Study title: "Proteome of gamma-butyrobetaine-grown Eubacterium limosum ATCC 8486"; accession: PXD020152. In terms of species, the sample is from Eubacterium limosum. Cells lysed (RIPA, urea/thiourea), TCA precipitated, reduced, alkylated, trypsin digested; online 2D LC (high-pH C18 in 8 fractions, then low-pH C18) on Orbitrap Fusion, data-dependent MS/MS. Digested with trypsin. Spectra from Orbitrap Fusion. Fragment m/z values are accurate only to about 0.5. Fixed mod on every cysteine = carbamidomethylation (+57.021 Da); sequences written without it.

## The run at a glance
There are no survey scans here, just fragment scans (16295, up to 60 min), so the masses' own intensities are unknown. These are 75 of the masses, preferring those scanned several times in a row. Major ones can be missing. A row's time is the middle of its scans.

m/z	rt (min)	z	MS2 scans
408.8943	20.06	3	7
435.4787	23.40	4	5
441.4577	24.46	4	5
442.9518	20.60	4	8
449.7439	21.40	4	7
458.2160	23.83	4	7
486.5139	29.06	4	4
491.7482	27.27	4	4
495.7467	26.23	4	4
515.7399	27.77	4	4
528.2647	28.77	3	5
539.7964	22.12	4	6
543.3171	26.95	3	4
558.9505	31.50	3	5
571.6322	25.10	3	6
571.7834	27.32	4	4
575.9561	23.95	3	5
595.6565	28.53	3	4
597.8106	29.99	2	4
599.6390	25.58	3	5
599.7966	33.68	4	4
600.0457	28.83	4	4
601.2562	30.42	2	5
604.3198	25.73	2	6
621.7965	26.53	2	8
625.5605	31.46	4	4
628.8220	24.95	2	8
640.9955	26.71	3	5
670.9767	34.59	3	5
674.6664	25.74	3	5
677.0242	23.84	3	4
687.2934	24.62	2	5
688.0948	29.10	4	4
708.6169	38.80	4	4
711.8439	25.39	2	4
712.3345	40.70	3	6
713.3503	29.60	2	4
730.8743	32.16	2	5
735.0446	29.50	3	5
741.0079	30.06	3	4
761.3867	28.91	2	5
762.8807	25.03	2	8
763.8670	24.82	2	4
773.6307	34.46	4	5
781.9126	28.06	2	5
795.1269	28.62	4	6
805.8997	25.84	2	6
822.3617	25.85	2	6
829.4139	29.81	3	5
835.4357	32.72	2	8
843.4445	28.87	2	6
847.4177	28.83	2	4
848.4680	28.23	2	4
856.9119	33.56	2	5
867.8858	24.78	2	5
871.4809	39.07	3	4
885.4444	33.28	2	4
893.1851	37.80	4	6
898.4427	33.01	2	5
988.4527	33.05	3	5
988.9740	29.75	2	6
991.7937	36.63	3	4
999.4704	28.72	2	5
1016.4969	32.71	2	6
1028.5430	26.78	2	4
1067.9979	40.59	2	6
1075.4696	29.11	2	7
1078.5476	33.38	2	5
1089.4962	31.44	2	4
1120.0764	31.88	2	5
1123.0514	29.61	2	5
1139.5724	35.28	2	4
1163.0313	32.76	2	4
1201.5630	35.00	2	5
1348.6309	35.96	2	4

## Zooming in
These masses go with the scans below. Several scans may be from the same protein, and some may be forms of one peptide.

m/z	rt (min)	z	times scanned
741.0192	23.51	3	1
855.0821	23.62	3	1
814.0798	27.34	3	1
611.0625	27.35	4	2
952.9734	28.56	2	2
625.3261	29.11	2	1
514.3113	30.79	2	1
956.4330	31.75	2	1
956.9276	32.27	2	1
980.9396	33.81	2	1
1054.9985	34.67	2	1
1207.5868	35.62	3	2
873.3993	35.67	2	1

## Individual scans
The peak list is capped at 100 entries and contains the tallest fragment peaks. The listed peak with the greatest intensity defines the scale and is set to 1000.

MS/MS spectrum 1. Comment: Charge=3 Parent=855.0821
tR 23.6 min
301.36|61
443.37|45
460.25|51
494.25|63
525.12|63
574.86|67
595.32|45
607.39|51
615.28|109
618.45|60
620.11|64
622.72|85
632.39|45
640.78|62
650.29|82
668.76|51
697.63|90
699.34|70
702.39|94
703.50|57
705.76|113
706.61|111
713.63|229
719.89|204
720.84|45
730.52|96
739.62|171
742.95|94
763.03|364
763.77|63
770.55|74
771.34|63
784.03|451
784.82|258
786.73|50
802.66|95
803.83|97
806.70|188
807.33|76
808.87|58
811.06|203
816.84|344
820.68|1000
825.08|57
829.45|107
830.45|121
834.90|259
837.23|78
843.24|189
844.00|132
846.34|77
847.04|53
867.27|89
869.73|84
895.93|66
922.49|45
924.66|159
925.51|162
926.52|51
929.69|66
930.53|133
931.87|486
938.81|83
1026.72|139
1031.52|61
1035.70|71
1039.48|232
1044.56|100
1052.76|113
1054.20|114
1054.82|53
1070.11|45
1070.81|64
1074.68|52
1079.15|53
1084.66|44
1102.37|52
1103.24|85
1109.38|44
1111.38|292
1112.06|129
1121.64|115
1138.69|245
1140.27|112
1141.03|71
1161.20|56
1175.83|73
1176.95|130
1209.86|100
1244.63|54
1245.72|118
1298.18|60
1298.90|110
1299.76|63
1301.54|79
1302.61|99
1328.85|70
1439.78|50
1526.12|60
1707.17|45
Possible identities:
  DVKDEDKPVVHYVDGQSGTSPYK (secure, 99%)
Identified fragments: b_14^2+ 820.68, y_17^2+ 931.87, y_21^3+ 784.03, b_13^2+ 763.03, y_22^3+ 816.84, y_20^2+ 1111.38, y_11 1138.69, y_10 1039.48, b_12^2+ 713.63, y_13^2+ or b_20^3+ 719.89, b_22^3+ 806.70, y_7 739.62, y_9 924.66, b_9 1026.72, b_7 830.45, y_11-NH3 1121.64, b_6 702.39, b_19^2+ 1035.70, b_20^2+ 1079.15, y_5 595.32

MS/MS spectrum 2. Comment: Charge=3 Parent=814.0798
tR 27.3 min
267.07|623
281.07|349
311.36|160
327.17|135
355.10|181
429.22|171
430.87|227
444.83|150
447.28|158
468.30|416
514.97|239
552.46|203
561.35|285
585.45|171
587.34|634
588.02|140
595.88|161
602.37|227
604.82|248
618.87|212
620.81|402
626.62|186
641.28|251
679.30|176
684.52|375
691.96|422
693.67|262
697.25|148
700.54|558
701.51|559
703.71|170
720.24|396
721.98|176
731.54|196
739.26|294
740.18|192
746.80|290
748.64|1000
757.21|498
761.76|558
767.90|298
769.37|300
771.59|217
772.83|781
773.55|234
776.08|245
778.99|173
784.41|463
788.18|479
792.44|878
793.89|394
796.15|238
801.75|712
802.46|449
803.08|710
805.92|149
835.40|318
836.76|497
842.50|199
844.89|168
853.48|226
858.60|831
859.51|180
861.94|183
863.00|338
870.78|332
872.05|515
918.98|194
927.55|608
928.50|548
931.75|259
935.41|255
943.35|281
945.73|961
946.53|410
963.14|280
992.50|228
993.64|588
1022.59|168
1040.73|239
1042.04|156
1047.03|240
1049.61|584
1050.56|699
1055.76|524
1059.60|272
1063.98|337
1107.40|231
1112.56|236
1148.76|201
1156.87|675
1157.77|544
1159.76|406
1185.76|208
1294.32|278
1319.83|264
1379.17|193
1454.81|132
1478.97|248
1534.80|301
Possible identities:
  KVDNPNTHGTGCTLSSAIAANLAK (secure, 99%)
Identified fragments: b_14^2+ 748.64, y_10 945.73, y_9 858.60, y_23^2+ 1156.87, y_6 587.34, b_18^2+ 927.55, y_21^2+ 1049.61, y_7 700.54, b_21^2+ 1055.76, y_17^2+ 836.76, b_13^2+ 691.96, y_10 13C 946.53, y_12 1159.76, b_16^2+ 835.40, y_16 1534.80, b_7 769.37, y_16^2+ 767.90, b_11^2+ 561.35, b_19^2+ 963.14, y_13 1319.83, b_12^2+ 641.28, y_11-H2O or y_21-H2O^2+ 1040.73, y_22^2+ 1107.40, y_20^2+ 992.50, y_8 771.59, b_18^3+ 618.87, b_17-H2O^2+ 861.94, y_9 13C 859.51

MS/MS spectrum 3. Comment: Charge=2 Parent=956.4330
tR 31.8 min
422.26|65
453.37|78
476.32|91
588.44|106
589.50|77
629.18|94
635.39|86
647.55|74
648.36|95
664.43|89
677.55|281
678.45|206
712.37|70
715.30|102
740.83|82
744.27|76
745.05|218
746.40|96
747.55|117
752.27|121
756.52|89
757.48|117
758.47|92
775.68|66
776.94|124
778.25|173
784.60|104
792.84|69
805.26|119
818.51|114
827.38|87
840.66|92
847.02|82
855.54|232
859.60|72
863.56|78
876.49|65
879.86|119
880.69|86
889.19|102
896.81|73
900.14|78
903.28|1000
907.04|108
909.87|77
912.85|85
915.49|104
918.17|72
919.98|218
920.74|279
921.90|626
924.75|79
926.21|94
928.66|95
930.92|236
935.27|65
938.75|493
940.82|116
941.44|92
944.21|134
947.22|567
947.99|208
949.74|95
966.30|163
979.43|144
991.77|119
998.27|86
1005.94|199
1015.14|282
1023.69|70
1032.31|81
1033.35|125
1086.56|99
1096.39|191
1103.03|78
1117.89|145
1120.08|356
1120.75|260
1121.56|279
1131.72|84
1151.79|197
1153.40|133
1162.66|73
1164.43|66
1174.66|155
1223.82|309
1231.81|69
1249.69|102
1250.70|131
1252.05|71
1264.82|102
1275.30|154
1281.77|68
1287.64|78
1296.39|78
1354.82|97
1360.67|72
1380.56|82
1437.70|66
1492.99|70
Possible identities:
  TTGNGTMQEEWLTMAGGK (probable, 90%)
Identified fragments: precursor-H2O^2+ 947.22, y_7 677.55, y_10 1121.56, y_16^2+ 855.54, y_11 1249.69, a_7 635.39, y_12 1380.56, y_8 863.56, y_11-H2O 1231.81

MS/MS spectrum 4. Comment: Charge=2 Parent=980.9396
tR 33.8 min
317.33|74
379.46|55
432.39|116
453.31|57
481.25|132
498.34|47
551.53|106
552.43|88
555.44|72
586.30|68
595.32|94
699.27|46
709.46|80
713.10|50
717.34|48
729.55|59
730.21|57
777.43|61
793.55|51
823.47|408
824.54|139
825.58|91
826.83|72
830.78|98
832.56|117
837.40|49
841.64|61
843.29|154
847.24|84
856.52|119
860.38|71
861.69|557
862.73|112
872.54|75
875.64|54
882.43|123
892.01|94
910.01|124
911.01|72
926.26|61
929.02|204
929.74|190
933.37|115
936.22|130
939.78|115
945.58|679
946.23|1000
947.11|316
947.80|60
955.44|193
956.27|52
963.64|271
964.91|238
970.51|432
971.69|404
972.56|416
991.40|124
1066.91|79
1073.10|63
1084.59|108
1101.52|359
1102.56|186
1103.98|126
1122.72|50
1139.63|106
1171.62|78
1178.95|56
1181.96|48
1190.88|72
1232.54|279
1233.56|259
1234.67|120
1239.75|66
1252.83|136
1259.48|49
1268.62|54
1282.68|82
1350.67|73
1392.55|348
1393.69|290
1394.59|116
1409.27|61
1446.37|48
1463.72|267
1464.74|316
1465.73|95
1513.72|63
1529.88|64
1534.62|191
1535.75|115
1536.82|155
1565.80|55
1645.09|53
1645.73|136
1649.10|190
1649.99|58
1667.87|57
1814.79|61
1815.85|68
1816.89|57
Possible identities:
  AAGLNAACMMFNNYDGLK (secure, 99%)
Identified fragments: y_17^2+ 945.58, y_8 970.51, y_7 823.47, y_9 1101.52, y_11 1392.55, y_11 13C 1393.69, y_10 1232.54, y_12 1463.72, y_10 13C 1233.56, y_13 1534.62, y_9 13C 1102.56, b_9-NH3 843.29, y_7 13C 824.54, b_6-NH3 481.25, b_10 991.40, y_16^2+ 910.01, y_4 432.39, y_13 13C 1535.75, y_9-NH3 1084.59, y_9^2+ or b_7-H2O 551.53, y_5 595.32, y_6 709.46, y_3 317.33, b_9 860.38, b_17 13C 1815.85, b_17 1814.79, b_8 729.55, b_6 498.34

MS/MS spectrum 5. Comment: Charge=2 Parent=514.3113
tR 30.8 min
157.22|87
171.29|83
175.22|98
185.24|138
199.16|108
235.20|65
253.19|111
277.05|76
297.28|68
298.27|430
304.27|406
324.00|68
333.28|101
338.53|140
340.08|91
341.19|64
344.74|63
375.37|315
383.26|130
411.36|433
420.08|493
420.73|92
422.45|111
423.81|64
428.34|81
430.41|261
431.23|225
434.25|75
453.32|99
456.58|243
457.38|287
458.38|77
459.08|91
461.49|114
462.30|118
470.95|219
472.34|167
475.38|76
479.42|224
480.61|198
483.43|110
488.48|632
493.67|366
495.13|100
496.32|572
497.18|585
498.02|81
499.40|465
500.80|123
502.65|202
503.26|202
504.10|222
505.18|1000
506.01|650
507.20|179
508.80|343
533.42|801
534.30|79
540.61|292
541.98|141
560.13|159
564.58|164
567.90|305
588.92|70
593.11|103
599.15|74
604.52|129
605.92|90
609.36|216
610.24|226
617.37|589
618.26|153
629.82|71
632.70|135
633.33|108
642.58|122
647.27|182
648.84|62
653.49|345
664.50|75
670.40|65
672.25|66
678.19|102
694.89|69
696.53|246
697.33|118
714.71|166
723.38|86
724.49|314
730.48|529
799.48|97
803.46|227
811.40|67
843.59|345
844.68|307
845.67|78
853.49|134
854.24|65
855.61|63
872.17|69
Possible identities:
  AILLEIAER (secure, 99%)
Identified fragments: precursor-H2O^2+ 505.18, y_4 488.48, y_5 617.37, y_6 730.48, b_4 411.36, b_3 298.27, y_2 304.27, b_6 653.49, y_7 843.59, y_3 375.37, b_7 724.49, y_5 13C 618.26, b_2 185.24, b_8 853.49, y_7^2+ 422.45, y_1 175.22, a_2 157.22

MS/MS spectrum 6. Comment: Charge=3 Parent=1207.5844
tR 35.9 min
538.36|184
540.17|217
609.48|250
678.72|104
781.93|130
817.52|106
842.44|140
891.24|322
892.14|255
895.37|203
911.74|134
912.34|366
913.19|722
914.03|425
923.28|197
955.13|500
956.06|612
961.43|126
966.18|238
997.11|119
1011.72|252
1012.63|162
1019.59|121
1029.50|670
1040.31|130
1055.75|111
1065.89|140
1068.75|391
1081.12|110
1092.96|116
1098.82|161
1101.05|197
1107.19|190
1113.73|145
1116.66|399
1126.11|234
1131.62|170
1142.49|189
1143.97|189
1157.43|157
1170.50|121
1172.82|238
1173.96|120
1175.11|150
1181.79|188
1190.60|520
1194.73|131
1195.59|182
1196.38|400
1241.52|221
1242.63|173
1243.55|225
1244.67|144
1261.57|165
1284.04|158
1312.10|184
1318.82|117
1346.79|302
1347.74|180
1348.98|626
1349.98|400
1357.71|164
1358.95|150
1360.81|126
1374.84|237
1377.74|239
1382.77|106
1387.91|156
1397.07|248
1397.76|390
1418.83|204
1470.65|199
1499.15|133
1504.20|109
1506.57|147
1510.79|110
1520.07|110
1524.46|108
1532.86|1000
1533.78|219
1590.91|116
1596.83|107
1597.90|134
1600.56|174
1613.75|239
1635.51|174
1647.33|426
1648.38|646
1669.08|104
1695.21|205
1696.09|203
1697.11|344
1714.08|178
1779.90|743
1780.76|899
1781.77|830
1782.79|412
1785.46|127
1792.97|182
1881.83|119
Possible identities:
  QTVGGNGDVTAEELLN[Deamidated]LKPDLVITSSDEDAEAYR (uncertain, 60%)
  QTVGGN[Deamidated]GDVTAEELLNLKPDLVITSSDEDAEAYR (outside chance, 10%)
Identified fragments, assuming the first: y_28^2+ 1532.86, y_16 1780.76, y_16 13C 1781.77, y_17^2+ 955.13, y_19^2+ 1068.75, y_16^2+ 891.24, y_24^2+ 1346.79, y_18^2+ 1011.72, y_5 609.48, y_25^2+ 1397.07, y_11 1243.55, b_13-NH3 1241.52, b_6-NH3 540.17, y_10 1142.49, y_4 538.36, b_13-NH3 13C 1242.63, b_25^2+ 1284.04, y_11 13C 1244.67, y_15^2+ 842.44, b_31-H2O^2+ 1597.90, y_27^2+ 1504.20

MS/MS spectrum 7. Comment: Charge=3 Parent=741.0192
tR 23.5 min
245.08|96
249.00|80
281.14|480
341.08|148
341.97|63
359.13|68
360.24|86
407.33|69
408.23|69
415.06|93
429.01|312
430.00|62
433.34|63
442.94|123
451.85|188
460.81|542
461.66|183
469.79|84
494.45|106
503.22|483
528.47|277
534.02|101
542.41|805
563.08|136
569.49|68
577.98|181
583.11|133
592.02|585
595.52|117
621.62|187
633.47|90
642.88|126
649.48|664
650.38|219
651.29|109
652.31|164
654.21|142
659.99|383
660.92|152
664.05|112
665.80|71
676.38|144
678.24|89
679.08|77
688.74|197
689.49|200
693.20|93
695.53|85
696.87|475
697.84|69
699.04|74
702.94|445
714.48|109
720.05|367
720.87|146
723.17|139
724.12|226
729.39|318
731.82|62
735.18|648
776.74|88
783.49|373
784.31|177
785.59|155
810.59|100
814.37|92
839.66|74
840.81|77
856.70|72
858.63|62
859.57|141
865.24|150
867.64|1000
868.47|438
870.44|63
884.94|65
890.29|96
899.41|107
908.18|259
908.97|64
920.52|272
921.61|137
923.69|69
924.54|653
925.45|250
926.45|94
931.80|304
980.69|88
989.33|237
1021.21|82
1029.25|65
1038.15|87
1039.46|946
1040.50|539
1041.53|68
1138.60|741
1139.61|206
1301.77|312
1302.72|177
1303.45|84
Relative to scan 1, this peptide measures about 342.19 Da lighter. Recurring here: scan 1's y_5, y_9, y_10, y_11 and y_17^2+. Moved by the same mass, divided by the ion's charge: scan 1's b_6 to 360.24 (b_3 here), b_12^2+ to 542.41 (b_9^2+ here), b_13^2+ to 592.02 (b_10^2+ here), b_14^2+ to 649.48 (b_11^2+ here), b_20^2+ to 908.18 (b_17^2+ here).
Possible identities:
  DEDKPVVHYVDGQSGTSPYK (secure, 99%)
Identified fragments: y_16^2+ or y_8 867.64, y_10 1039.46, b_9^2+ 542.41, y_11 1138.60, b_11^2+ 649.48, y_9 924.54, precursor-H2O^3+ 735.18, b_10^2+ 592.02, b_8^2+ 460.81, y_10 13C 1040.50, y_19^3+ 702.94, y_18^3+ 659.99, b_7 783.49, y_13^2+ 720.05, y_12 1301.77, y_17^2+ 931.80, b_8 920.52, b_17^2+ 908.18, y_9 13C 925.45, y_18^2+ 989.33, y_11 13C 1139.61, y_12 13C 1302.72, b_7 13C 784.31, y_6 652.31, b_14^2+ 785.59, b_8 13C 921.61, b_10-H2O^2+ 583.11, y_5 595.52, y_4 494.45, b_2 245.08, b_12^2+ 678.24, b_19^2+ 1038.15, b_3 360.24, y_3 407.33, b_19-H2O^2+ 1029.25, y_16-H2O^2+ 858.63

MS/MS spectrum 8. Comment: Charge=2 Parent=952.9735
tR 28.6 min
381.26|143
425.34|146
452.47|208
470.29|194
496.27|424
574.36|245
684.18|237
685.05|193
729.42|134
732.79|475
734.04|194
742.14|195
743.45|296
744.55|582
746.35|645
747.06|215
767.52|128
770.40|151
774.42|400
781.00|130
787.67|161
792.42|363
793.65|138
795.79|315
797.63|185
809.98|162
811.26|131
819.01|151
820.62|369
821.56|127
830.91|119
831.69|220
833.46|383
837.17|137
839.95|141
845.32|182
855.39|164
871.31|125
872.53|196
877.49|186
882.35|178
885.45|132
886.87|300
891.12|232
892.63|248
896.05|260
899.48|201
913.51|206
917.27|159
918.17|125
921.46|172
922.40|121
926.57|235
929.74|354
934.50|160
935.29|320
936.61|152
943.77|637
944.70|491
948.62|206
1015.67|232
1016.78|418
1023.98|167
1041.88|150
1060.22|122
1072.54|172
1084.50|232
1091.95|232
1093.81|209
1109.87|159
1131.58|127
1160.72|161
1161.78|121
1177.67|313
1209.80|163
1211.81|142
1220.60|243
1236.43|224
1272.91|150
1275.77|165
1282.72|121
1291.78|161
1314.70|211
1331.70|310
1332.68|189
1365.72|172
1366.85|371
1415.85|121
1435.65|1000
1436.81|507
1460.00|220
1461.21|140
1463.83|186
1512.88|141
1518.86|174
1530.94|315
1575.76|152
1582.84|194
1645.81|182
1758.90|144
Possible identities:
  ALTIAGSDCSGGAGIQADLK (secure, 99%)
Identified fragments: y_15 1435.65, precursor-H2O^2+ 943.77, y_7 744.55, y_15 13C 1436.81, y_11 1016.78, y_10 929.74, b_17 1530.94, b_15 1331.70, y_5 574.36, b_5-H2O 452.47, y_9 872.53, b_5 470.29, b_15 13C 1332.68, y_8-H2O 797.63, b_18 1645.81, b_12-H2O 1072.54, y_13 1291.78, b_19 1758.90, b_4-H2O 381.26, b_17-H2O 1512.88, b_8 729.42

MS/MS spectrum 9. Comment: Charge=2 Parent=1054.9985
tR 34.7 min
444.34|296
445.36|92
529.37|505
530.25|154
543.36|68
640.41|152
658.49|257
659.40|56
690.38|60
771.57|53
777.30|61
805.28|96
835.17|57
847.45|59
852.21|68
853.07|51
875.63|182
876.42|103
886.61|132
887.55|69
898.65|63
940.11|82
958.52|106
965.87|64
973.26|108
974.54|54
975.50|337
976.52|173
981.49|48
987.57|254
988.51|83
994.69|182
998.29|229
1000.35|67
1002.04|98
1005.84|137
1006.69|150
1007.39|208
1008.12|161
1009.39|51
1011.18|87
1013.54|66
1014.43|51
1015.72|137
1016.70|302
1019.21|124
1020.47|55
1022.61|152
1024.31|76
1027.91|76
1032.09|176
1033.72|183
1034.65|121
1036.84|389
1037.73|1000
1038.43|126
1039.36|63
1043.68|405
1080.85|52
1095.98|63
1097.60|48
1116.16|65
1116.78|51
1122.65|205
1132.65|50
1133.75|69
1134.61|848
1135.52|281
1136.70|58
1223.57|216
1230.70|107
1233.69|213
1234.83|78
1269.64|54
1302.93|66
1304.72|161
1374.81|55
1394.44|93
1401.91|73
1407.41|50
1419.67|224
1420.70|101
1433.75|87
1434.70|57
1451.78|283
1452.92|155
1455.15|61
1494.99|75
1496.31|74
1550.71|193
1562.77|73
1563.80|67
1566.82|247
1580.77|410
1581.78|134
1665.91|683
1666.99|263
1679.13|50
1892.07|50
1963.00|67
Possible identities:
  MVEAQMDAVFTDIEPDAVK (secure, 99%)
Identified fragments: y_10 1134.61, y_5 529.37, b_14 1580.77, b_9 975.50, b_13 1451.78, y_10 13C 1135.52, y_6 658.49, y_9 987.57, y_13 1419.67, b_11 1223.57, y_11 1233.69, b_10 1122.65, y_14 1550.71, y_16^2+ 875.63, b_9 13C 976.52, y_12 1304.72, b_13 13C 1452.92, y_5 13C 530.25, y_6-H2O 640.41, b_14 13C 1581.78, y_8 886.61, b_9-NH3 958.52, b_8 876.42, y_13 13C 1420.70, b_7 805.28, b_13-H2O 1433.75, y_9 13C 988.51, y_17^2+ 940.11, y_11 13C 1234.83, b_14-H2O 1562.77, y_8 13C 887.55, b_18 1963.00, a_7 777.30, b_6 690.38, y_6 13C 659.40, y_7 771.57

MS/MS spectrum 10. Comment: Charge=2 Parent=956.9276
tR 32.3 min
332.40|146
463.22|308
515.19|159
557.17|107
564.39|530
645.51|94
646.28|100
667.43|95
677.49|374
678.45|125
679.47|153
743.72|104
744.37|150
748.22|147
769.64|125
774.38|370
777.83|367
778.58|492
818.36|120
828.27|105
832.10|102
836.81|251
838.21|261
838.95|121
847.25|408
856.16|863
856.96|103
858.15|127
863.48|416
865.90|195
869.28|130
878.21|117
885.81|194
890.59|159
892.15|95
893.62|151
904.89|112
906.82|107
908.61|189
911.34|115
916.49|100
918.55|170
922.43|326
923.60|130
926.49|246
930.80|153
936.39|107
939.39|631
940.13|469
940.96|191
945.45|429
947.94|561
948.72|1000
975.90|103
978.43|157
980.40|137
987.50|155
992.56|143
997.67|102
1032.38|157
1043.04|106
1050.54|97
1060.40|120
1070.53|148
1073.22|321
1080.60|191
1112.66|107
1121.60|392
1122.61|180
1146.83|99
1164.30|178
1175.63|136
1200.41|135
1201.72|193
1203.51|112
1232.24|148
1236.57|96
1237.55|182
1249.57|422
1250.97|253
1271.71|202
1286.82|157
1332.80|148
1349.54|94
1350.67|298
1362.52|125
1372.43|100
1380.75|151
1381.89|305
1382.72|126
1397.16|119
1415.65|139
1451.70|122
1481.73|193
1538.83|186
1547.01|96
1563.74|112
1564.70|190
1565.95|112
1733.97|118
Relative to scan 3, this peptide measures about 0.99 Da heavier. Shared peaks include that scan's y_7, y_8, y_10, y_11 and y_12.
Possible identities:
  TTGN[Deamidated]GTMQEEWLTMAGGK (probable, 95%)
Identified fragments: y_16^2+ 856.16, precursor-H2O^2+ 947.94, y_6 564.39, y_11 1249.57, y_8 863.48, y_10 1121.60, y_7 677.49, b_8-H2O 774.38, y_5 463.22, y_13 1481.73, b_14-NH3 1564.70, y_14 1538.83, y_10 13C 1122.61, b_6-H2O 515.19, b_10-H2O 1032.38, y_12 1380.75, y_4 332.40, y_9 992.56, y_7 13C 678.45, b_14-H2O 1563.74, b_7-H2O 646.28, b_10 1050.54, b_11 1236.57, b_12 1349.54

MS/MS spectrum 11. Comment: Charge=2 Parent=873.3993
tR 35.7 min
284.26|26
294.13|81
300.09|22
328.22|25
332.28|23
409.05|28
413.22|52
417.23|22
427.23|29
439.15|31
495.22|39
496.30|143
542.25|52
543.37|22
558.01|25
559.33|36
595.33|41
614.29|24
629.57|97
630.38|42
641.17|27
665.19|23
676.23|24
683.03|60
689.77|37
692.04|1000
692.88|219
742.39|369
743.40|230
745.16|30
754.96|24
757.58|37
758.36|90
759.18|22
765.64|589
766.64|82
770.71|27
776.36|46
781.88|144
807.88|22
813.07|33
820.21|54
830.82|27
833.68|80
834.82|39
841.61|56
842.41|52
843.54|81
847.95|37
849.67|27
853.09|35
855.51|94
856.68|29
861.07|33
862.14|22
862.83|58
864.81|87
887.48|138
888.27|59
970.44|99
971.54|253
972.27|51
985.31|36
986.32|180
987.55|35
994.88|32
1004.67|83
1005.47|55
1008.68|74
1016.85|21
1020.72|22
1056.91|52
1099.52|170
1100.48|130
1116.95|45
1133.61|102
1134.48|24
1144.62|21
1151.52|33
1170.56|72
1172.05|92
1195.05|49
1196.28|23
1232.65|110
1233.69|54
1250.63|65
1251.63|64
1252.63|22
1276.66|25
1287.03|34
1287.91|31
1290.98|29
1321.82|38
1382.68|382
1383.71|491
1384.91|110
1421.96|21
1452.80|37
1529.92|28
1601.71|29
Possible identities:
  ESFPDAEEVFVSDFK (secure, 99%)
Identified fragments: y_12^2+ 692.04, y_13^2+ 765.64, y_12 1382.68, y_6 742.39, y_6 13C 743.40, b_9-H2O 986.32, y_9 1099.52, y_4 496.30, b_8-H2O 887.48, y_9 13C 1100.48, b_11-H2O 1232.65, b_10-H2O 1133.61, y_8 970.44, b_7-H2O 758.36, y_2 294.13, y_10 1170.56, b_11 1250.63, b_11 13C 1251.63, y_7 841.61, b_11-H2O 13C 1233.69, b_7 776.36, y_5 595.33, b_10 1151.52, b_10-H2O 13C 1134.48, b_7-H2O 13C 759.18

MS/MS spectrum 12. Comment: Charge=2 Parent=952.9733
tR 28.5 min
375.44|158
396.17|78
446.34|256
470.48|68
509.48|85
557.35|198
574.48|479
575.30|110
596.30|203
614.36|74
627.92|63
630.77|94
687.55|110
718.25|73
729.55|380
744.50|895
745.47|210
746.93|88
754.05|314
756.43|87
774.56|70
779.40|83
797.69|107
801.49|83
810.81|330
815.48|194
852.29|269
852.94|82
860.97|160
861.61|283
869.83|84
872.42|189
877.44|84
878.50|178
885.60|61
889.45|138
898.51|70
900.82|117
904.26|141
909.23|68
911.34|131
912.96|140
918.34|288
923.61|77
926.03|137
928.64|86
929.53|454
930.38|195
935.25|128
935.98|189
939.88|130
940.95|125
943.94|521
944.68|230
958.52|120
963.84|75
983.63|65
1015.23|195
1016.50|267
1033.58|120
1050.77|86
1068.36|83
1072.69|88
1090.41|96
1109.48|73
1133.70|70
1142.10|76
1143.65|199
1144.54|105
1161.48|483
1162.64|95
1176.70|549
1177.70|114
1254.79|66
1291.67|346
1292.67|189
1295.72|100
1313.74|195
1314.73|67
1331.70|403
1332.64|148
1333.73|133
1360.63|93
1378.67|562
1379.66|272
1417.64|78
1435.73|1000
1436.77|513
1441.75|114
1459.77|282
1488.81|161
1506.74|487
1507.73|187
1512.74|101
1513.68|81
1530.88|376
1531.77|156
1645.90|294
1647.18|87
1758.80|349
Same precursor as scan 8 and at about the same time. The peaks in common include that scan's b_17, b_18, b_19, y_5, y_7, y_10, y_13 and y_15.
Possible identities:
  ALTIAGSDCSGGAGIQADLK (secure, 99%)
Identified fragments: y_15 1435.73, y_7 744.50, y_14 1378.67, y_12 1176.70, precursor-H2O^2+ 943.94, y_15 13C 1436.77, y_16 1506.74, b_13 1161.48, y_5 574.48, y_10 929.53, b_15 1331.70, b_8 729.55, b_17 1530.88, b_19 1758.80, y_13 1291.67, y_17^2+ 810.81, y_16^2+ 754.05, b_18 1645.90, b_16 1459.77, y_14 13C 1379.66, y_11 or b_11-NH3 1016.50, y_4 446.34, y_7 13C 745.47, b_13-H2O 1143.65, y_5-NH3 557.35, y_10 13C 930.38, b_15-H2O 1313.74, y_8 815.48, y_13 13C 1292.67, y_9 or b_9-NH3 872.42, y_16 13C 1507.73, y_18^2+ 860.97, y_3 375.44, b_17 13C 1531.77, b_15 13C 1332.64, b_9 889.45, b_10-H2O 958.52, b_11 1033.58, b_16-H2O 1441.75, y_12 13C 1177.70, y_5 13C 575.30, y_6 687.55, b_13-H2O 13C 1144.54, b_17-H2O 1512.74, b_12 1090.41, b_13 13C 1162.64, b_6-H2O 509.48, b_17-H2O 13C 1513.68, y_15-H2O 1417.64, b_7 614.36, y_15^2+ 718.25, a_13 1133.70, b_5 470.48, b_15-H2O 13C 1314.73

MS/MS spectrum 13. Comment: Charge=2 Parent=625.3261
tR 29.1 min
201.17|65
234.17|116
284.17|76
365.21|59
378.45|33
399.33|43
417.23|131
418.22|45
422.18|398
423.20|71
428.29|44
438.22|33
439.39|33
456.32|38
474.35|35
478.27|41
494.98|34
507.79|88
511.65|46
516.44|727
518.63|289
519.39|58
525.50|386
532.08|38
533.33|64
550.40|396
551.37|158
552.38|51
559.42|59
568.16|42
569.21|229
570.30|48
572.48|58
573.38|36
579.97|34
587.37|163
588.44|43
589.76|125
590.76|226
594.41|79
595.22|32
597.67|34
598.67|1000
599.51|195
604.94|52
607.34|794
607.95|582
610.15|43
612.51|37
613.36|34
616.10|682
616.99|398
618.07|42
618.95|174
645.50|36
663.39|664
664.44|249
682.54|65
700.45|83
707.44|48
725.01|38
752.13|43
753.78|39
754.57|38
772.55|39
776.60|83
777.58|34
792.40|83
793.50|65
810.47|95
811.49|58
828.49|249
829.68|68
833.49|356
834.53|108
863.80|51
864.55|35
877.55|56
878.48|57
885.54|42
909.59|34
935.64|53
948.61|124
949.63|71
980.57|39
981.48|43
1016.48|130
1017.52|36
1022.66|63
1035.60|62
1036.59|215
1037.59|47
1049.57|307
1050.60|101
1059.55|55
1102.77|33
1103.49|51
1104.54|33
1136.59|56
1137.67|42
Possible identities:
  LSTDGILQGMSK (secure, 99%)
Identified fragments: y_10-H2O^2+ 516.44, precursor-H2O^2+ 616.10, y_6 663.39, y_4 422.18, y_5 550.40, y_10^2+ 525.50, y_8 833.49, y_10 1049.57, b_8 828.49, y_6 13C 664.44, y_11^2+ or b_6-H2O 569.21, b_6 587.37, y_5 13C 551.37, b_4 417.23, b_10 1016.48, y_9 948.61, y_2 234.17, y_8 13C 834.53, y_10 13C 1050.60, b_8-H2O 810.47, b_7 700.45, y_7 776.60, b_3-H2O 284.17, y_9 13C 949.63, y_4 13C 423.20, b_8 13C 829.68, b_2 201.17, y_5-NH3 533.33, y_3 365.21, y_11 1136.59, b_11 1103.49, b_4 13C 418.22, b_6 13C 588.44, b_9 885.54, y_11 13C 1137.67, b_5-H2O 456.32, b_10 13C 1017.52, b_5 474.35, y_7 13C 777.58, b_11 13C 1104.54

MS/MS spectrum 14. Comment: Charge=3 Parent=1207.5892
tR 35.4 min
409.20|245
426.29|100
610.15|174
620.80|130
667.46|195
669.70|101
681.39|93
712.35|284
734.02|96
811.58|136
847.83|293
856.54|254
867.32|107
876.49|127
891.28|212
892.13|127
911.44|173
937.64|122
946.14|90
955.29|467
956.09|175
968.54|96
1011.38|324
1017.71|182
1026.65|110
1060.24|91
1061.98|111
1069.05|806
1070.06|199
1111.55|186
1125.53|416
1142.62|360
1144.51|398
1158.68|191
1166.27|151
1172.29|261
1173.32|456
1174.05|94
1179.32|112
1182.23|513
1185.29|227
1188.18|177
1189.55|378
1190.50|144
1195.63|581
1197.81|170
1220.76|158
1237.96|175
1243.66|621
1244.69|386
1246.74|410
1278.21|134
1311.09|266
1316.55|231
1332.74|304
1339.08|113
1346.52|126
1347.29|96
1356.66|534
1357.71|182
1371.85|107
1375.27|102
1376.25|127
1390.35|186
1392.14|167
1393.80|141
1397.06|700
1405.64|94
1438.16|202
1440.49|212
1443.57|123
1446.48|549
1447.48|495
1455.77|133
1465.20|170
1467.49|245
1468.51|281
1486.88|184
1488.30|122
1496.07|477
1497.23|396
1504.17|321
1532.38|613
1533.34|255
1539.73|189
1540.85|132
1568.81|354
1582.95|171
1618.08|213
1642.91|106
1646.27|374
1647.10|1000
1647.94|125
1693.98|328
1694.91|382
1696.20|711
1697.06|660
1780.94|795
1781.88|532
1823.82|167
Possible identities:
  QTVGGNGDVTAEELLN[Deamidated]LKPDLVITSSDEDAEAYR (probable, 85%)
Identified fragments: y_31^2+ 1647.10, y_19^2+ 1069.05, y_16 1780.94, y_32^2+ 1696.20, y_25^2+ 1397.06, y_11 1243.66, y_12 1356.66, y_16 13C 1781.88, y_21^2+ 1182.23, y_17^2+ 955.29, y_22^2+ 1246.74, y_11 13C 1244.69, b_23^2+ 1189.55, y_10 1142.62, y_14 1568.81, y_18^2+ 1011.38, y_27^2+ 1504.17, b_8-NH3 712.35, y_23^2+ 1311.09, y_3 409.20, y_16^2+ 891.28, b_28-H2O^2+ 1440.49, b_12-H2O 1111.55, y_12 13C 1357.71, b_10-H2O 911.44, y_13 1455.77, b_14 1371.85, b_5-NH3 426.29, y_8 968.54

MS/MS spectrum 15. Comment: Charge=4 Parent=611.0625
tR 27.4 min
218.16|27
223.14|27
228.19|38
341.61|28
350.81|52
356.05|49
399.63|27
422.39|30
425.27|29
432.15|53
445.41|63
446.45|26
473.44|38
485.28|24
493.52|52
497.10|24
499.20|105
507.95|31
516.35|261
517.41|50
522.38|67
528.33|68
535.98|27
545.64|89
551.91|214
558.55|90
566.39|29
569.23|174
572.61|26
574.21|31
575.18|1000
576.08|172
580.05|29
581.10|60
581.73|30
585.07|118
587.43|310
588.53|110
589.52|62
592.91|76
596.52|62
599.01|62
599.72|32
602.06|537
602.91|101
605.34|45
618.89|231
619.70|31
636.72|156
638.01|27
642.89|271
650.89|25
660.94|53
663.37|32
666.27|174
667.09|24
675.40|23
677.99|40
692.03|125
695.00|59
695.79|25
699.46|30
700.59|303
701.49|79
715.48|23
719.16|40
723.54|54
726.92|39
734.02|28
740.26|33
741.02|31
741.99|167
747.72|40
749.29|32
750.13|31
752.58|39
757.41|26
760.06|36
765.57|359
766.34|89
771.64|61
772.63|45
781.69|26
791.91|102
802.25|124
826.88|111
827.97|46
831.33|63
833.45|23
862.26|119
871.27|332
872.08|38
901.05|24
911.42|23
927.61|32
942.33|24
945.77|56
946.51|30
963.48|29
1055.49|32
Possible identities:
  KVDNPNTHGTGCTLSSAIAANLAK at M+1 (secure, 99%)
Identified fragments: b_23^3+ 765.57, b_17^2+ 871.27, y_6 587.43, y_7 700.59, y_5 516.35, b_18^3+ 618.89, b_20^3+ 666.27, b_22^3+ 741.99, b_13^2+ 692.03, y_6 13C 588.53, y_5-NH3 or b_14^3+ 499.20, b_15^2+ 791.91, y_7 13C 701.49, y_4 445.41, y_5 13C 517.41, b_2 228.19, b_9 963.48, y_2 218.16, y_4 13C 446.45

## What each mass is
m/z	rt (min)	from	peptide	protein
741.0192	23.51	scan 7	DEDKPVVHYVDGQSGTSPYK	Fe/B12 periplasmic-binding domain-containing protein (A0AAC9QTA9)
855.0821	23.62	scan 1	DVKDEDKPVVHYVDGQSGTSPYK	Fe/B12 periplasmic-binding domain-containing protein (A0AAC9QTA9)
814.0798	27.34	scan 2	KVDNPNTHGTGCTLSSAIAANLAK	Hydroxymethylpyrimidine/phosphomethylpyrimidine kinase (A0AAC9W396)
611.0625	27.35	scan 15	KVDNPNTHGTGCTLSSAIAANLAK at M+1	Hydroxymethylpyrimidine/phosphomethylpyrimidine kinase (A0AAC9W396)
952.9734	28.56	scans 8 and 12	ALTIAGSDCSGGAGIQADLK	Hydroxymethylpyrimidine/phosphomethylpyrimidine kinase (A0AAC9W396)
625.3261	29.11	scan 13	LSTDGILQGMSK	Fe/B12 periplasmic-binding domain-containing protein (A0AAC9QTA9)
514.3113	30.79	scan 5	AILLEIAER	purR
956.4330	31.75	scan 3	TTGNGTMQEEWLTMAGGK	Fe/B12 periplasmic-binding domain-containing protein (A0AAC9QTA9)
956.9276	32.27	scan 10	TTGN[Deamidated]GTMQEEWLTMAGGK	Fe/B12 periplasmic-binding domain-containing protein (A0AAC9QTA9)
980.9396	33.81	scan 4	AAGLNAACMMFNNYDGLK	Fe/B12 periplasmic-binding domain-containing protein (A0AAC9QTA9)
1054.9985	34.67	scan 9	MVEAQMDAVFTDIEPDAVK	Hydroxymethylpyrimidine/phosphomethylpyrimidine kinase (A0AAC9W396)
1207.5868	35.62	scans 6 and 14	QTVGGNGDVTAEELLN[Deamidated]LKPDLVITSSDEDAEAYR	Fe/B12 periplasmic-binding domain-containing protein (A0AAC9QTA9)
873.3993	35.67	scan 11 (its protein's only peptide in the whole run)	ESFPDAEEVFVSDFK	XdhC family protein (A0AAC9W4S6) (rests on one peptide)

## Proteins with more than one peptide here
- Scans 1, 3, 4, 7, 10, 13 and 14: 6 peptides of Fe/B12 periplasmic-binding domain-containing protein (B2M23_06910, A0AAC9QTA9). These scans cover residues 106-157 and 195-247 of its 365 residues. Scan 6 may belong here too.
- Scans 2, 8, 9, 12 and 15: 3 peptides of Hydroxymethylpyrimidine/phosphomethylpyrimidine kinase (B2M23_09900, A0AAC9W396). These scans cover residues 4-23, 57-75 and 198-221 of its 261 residues.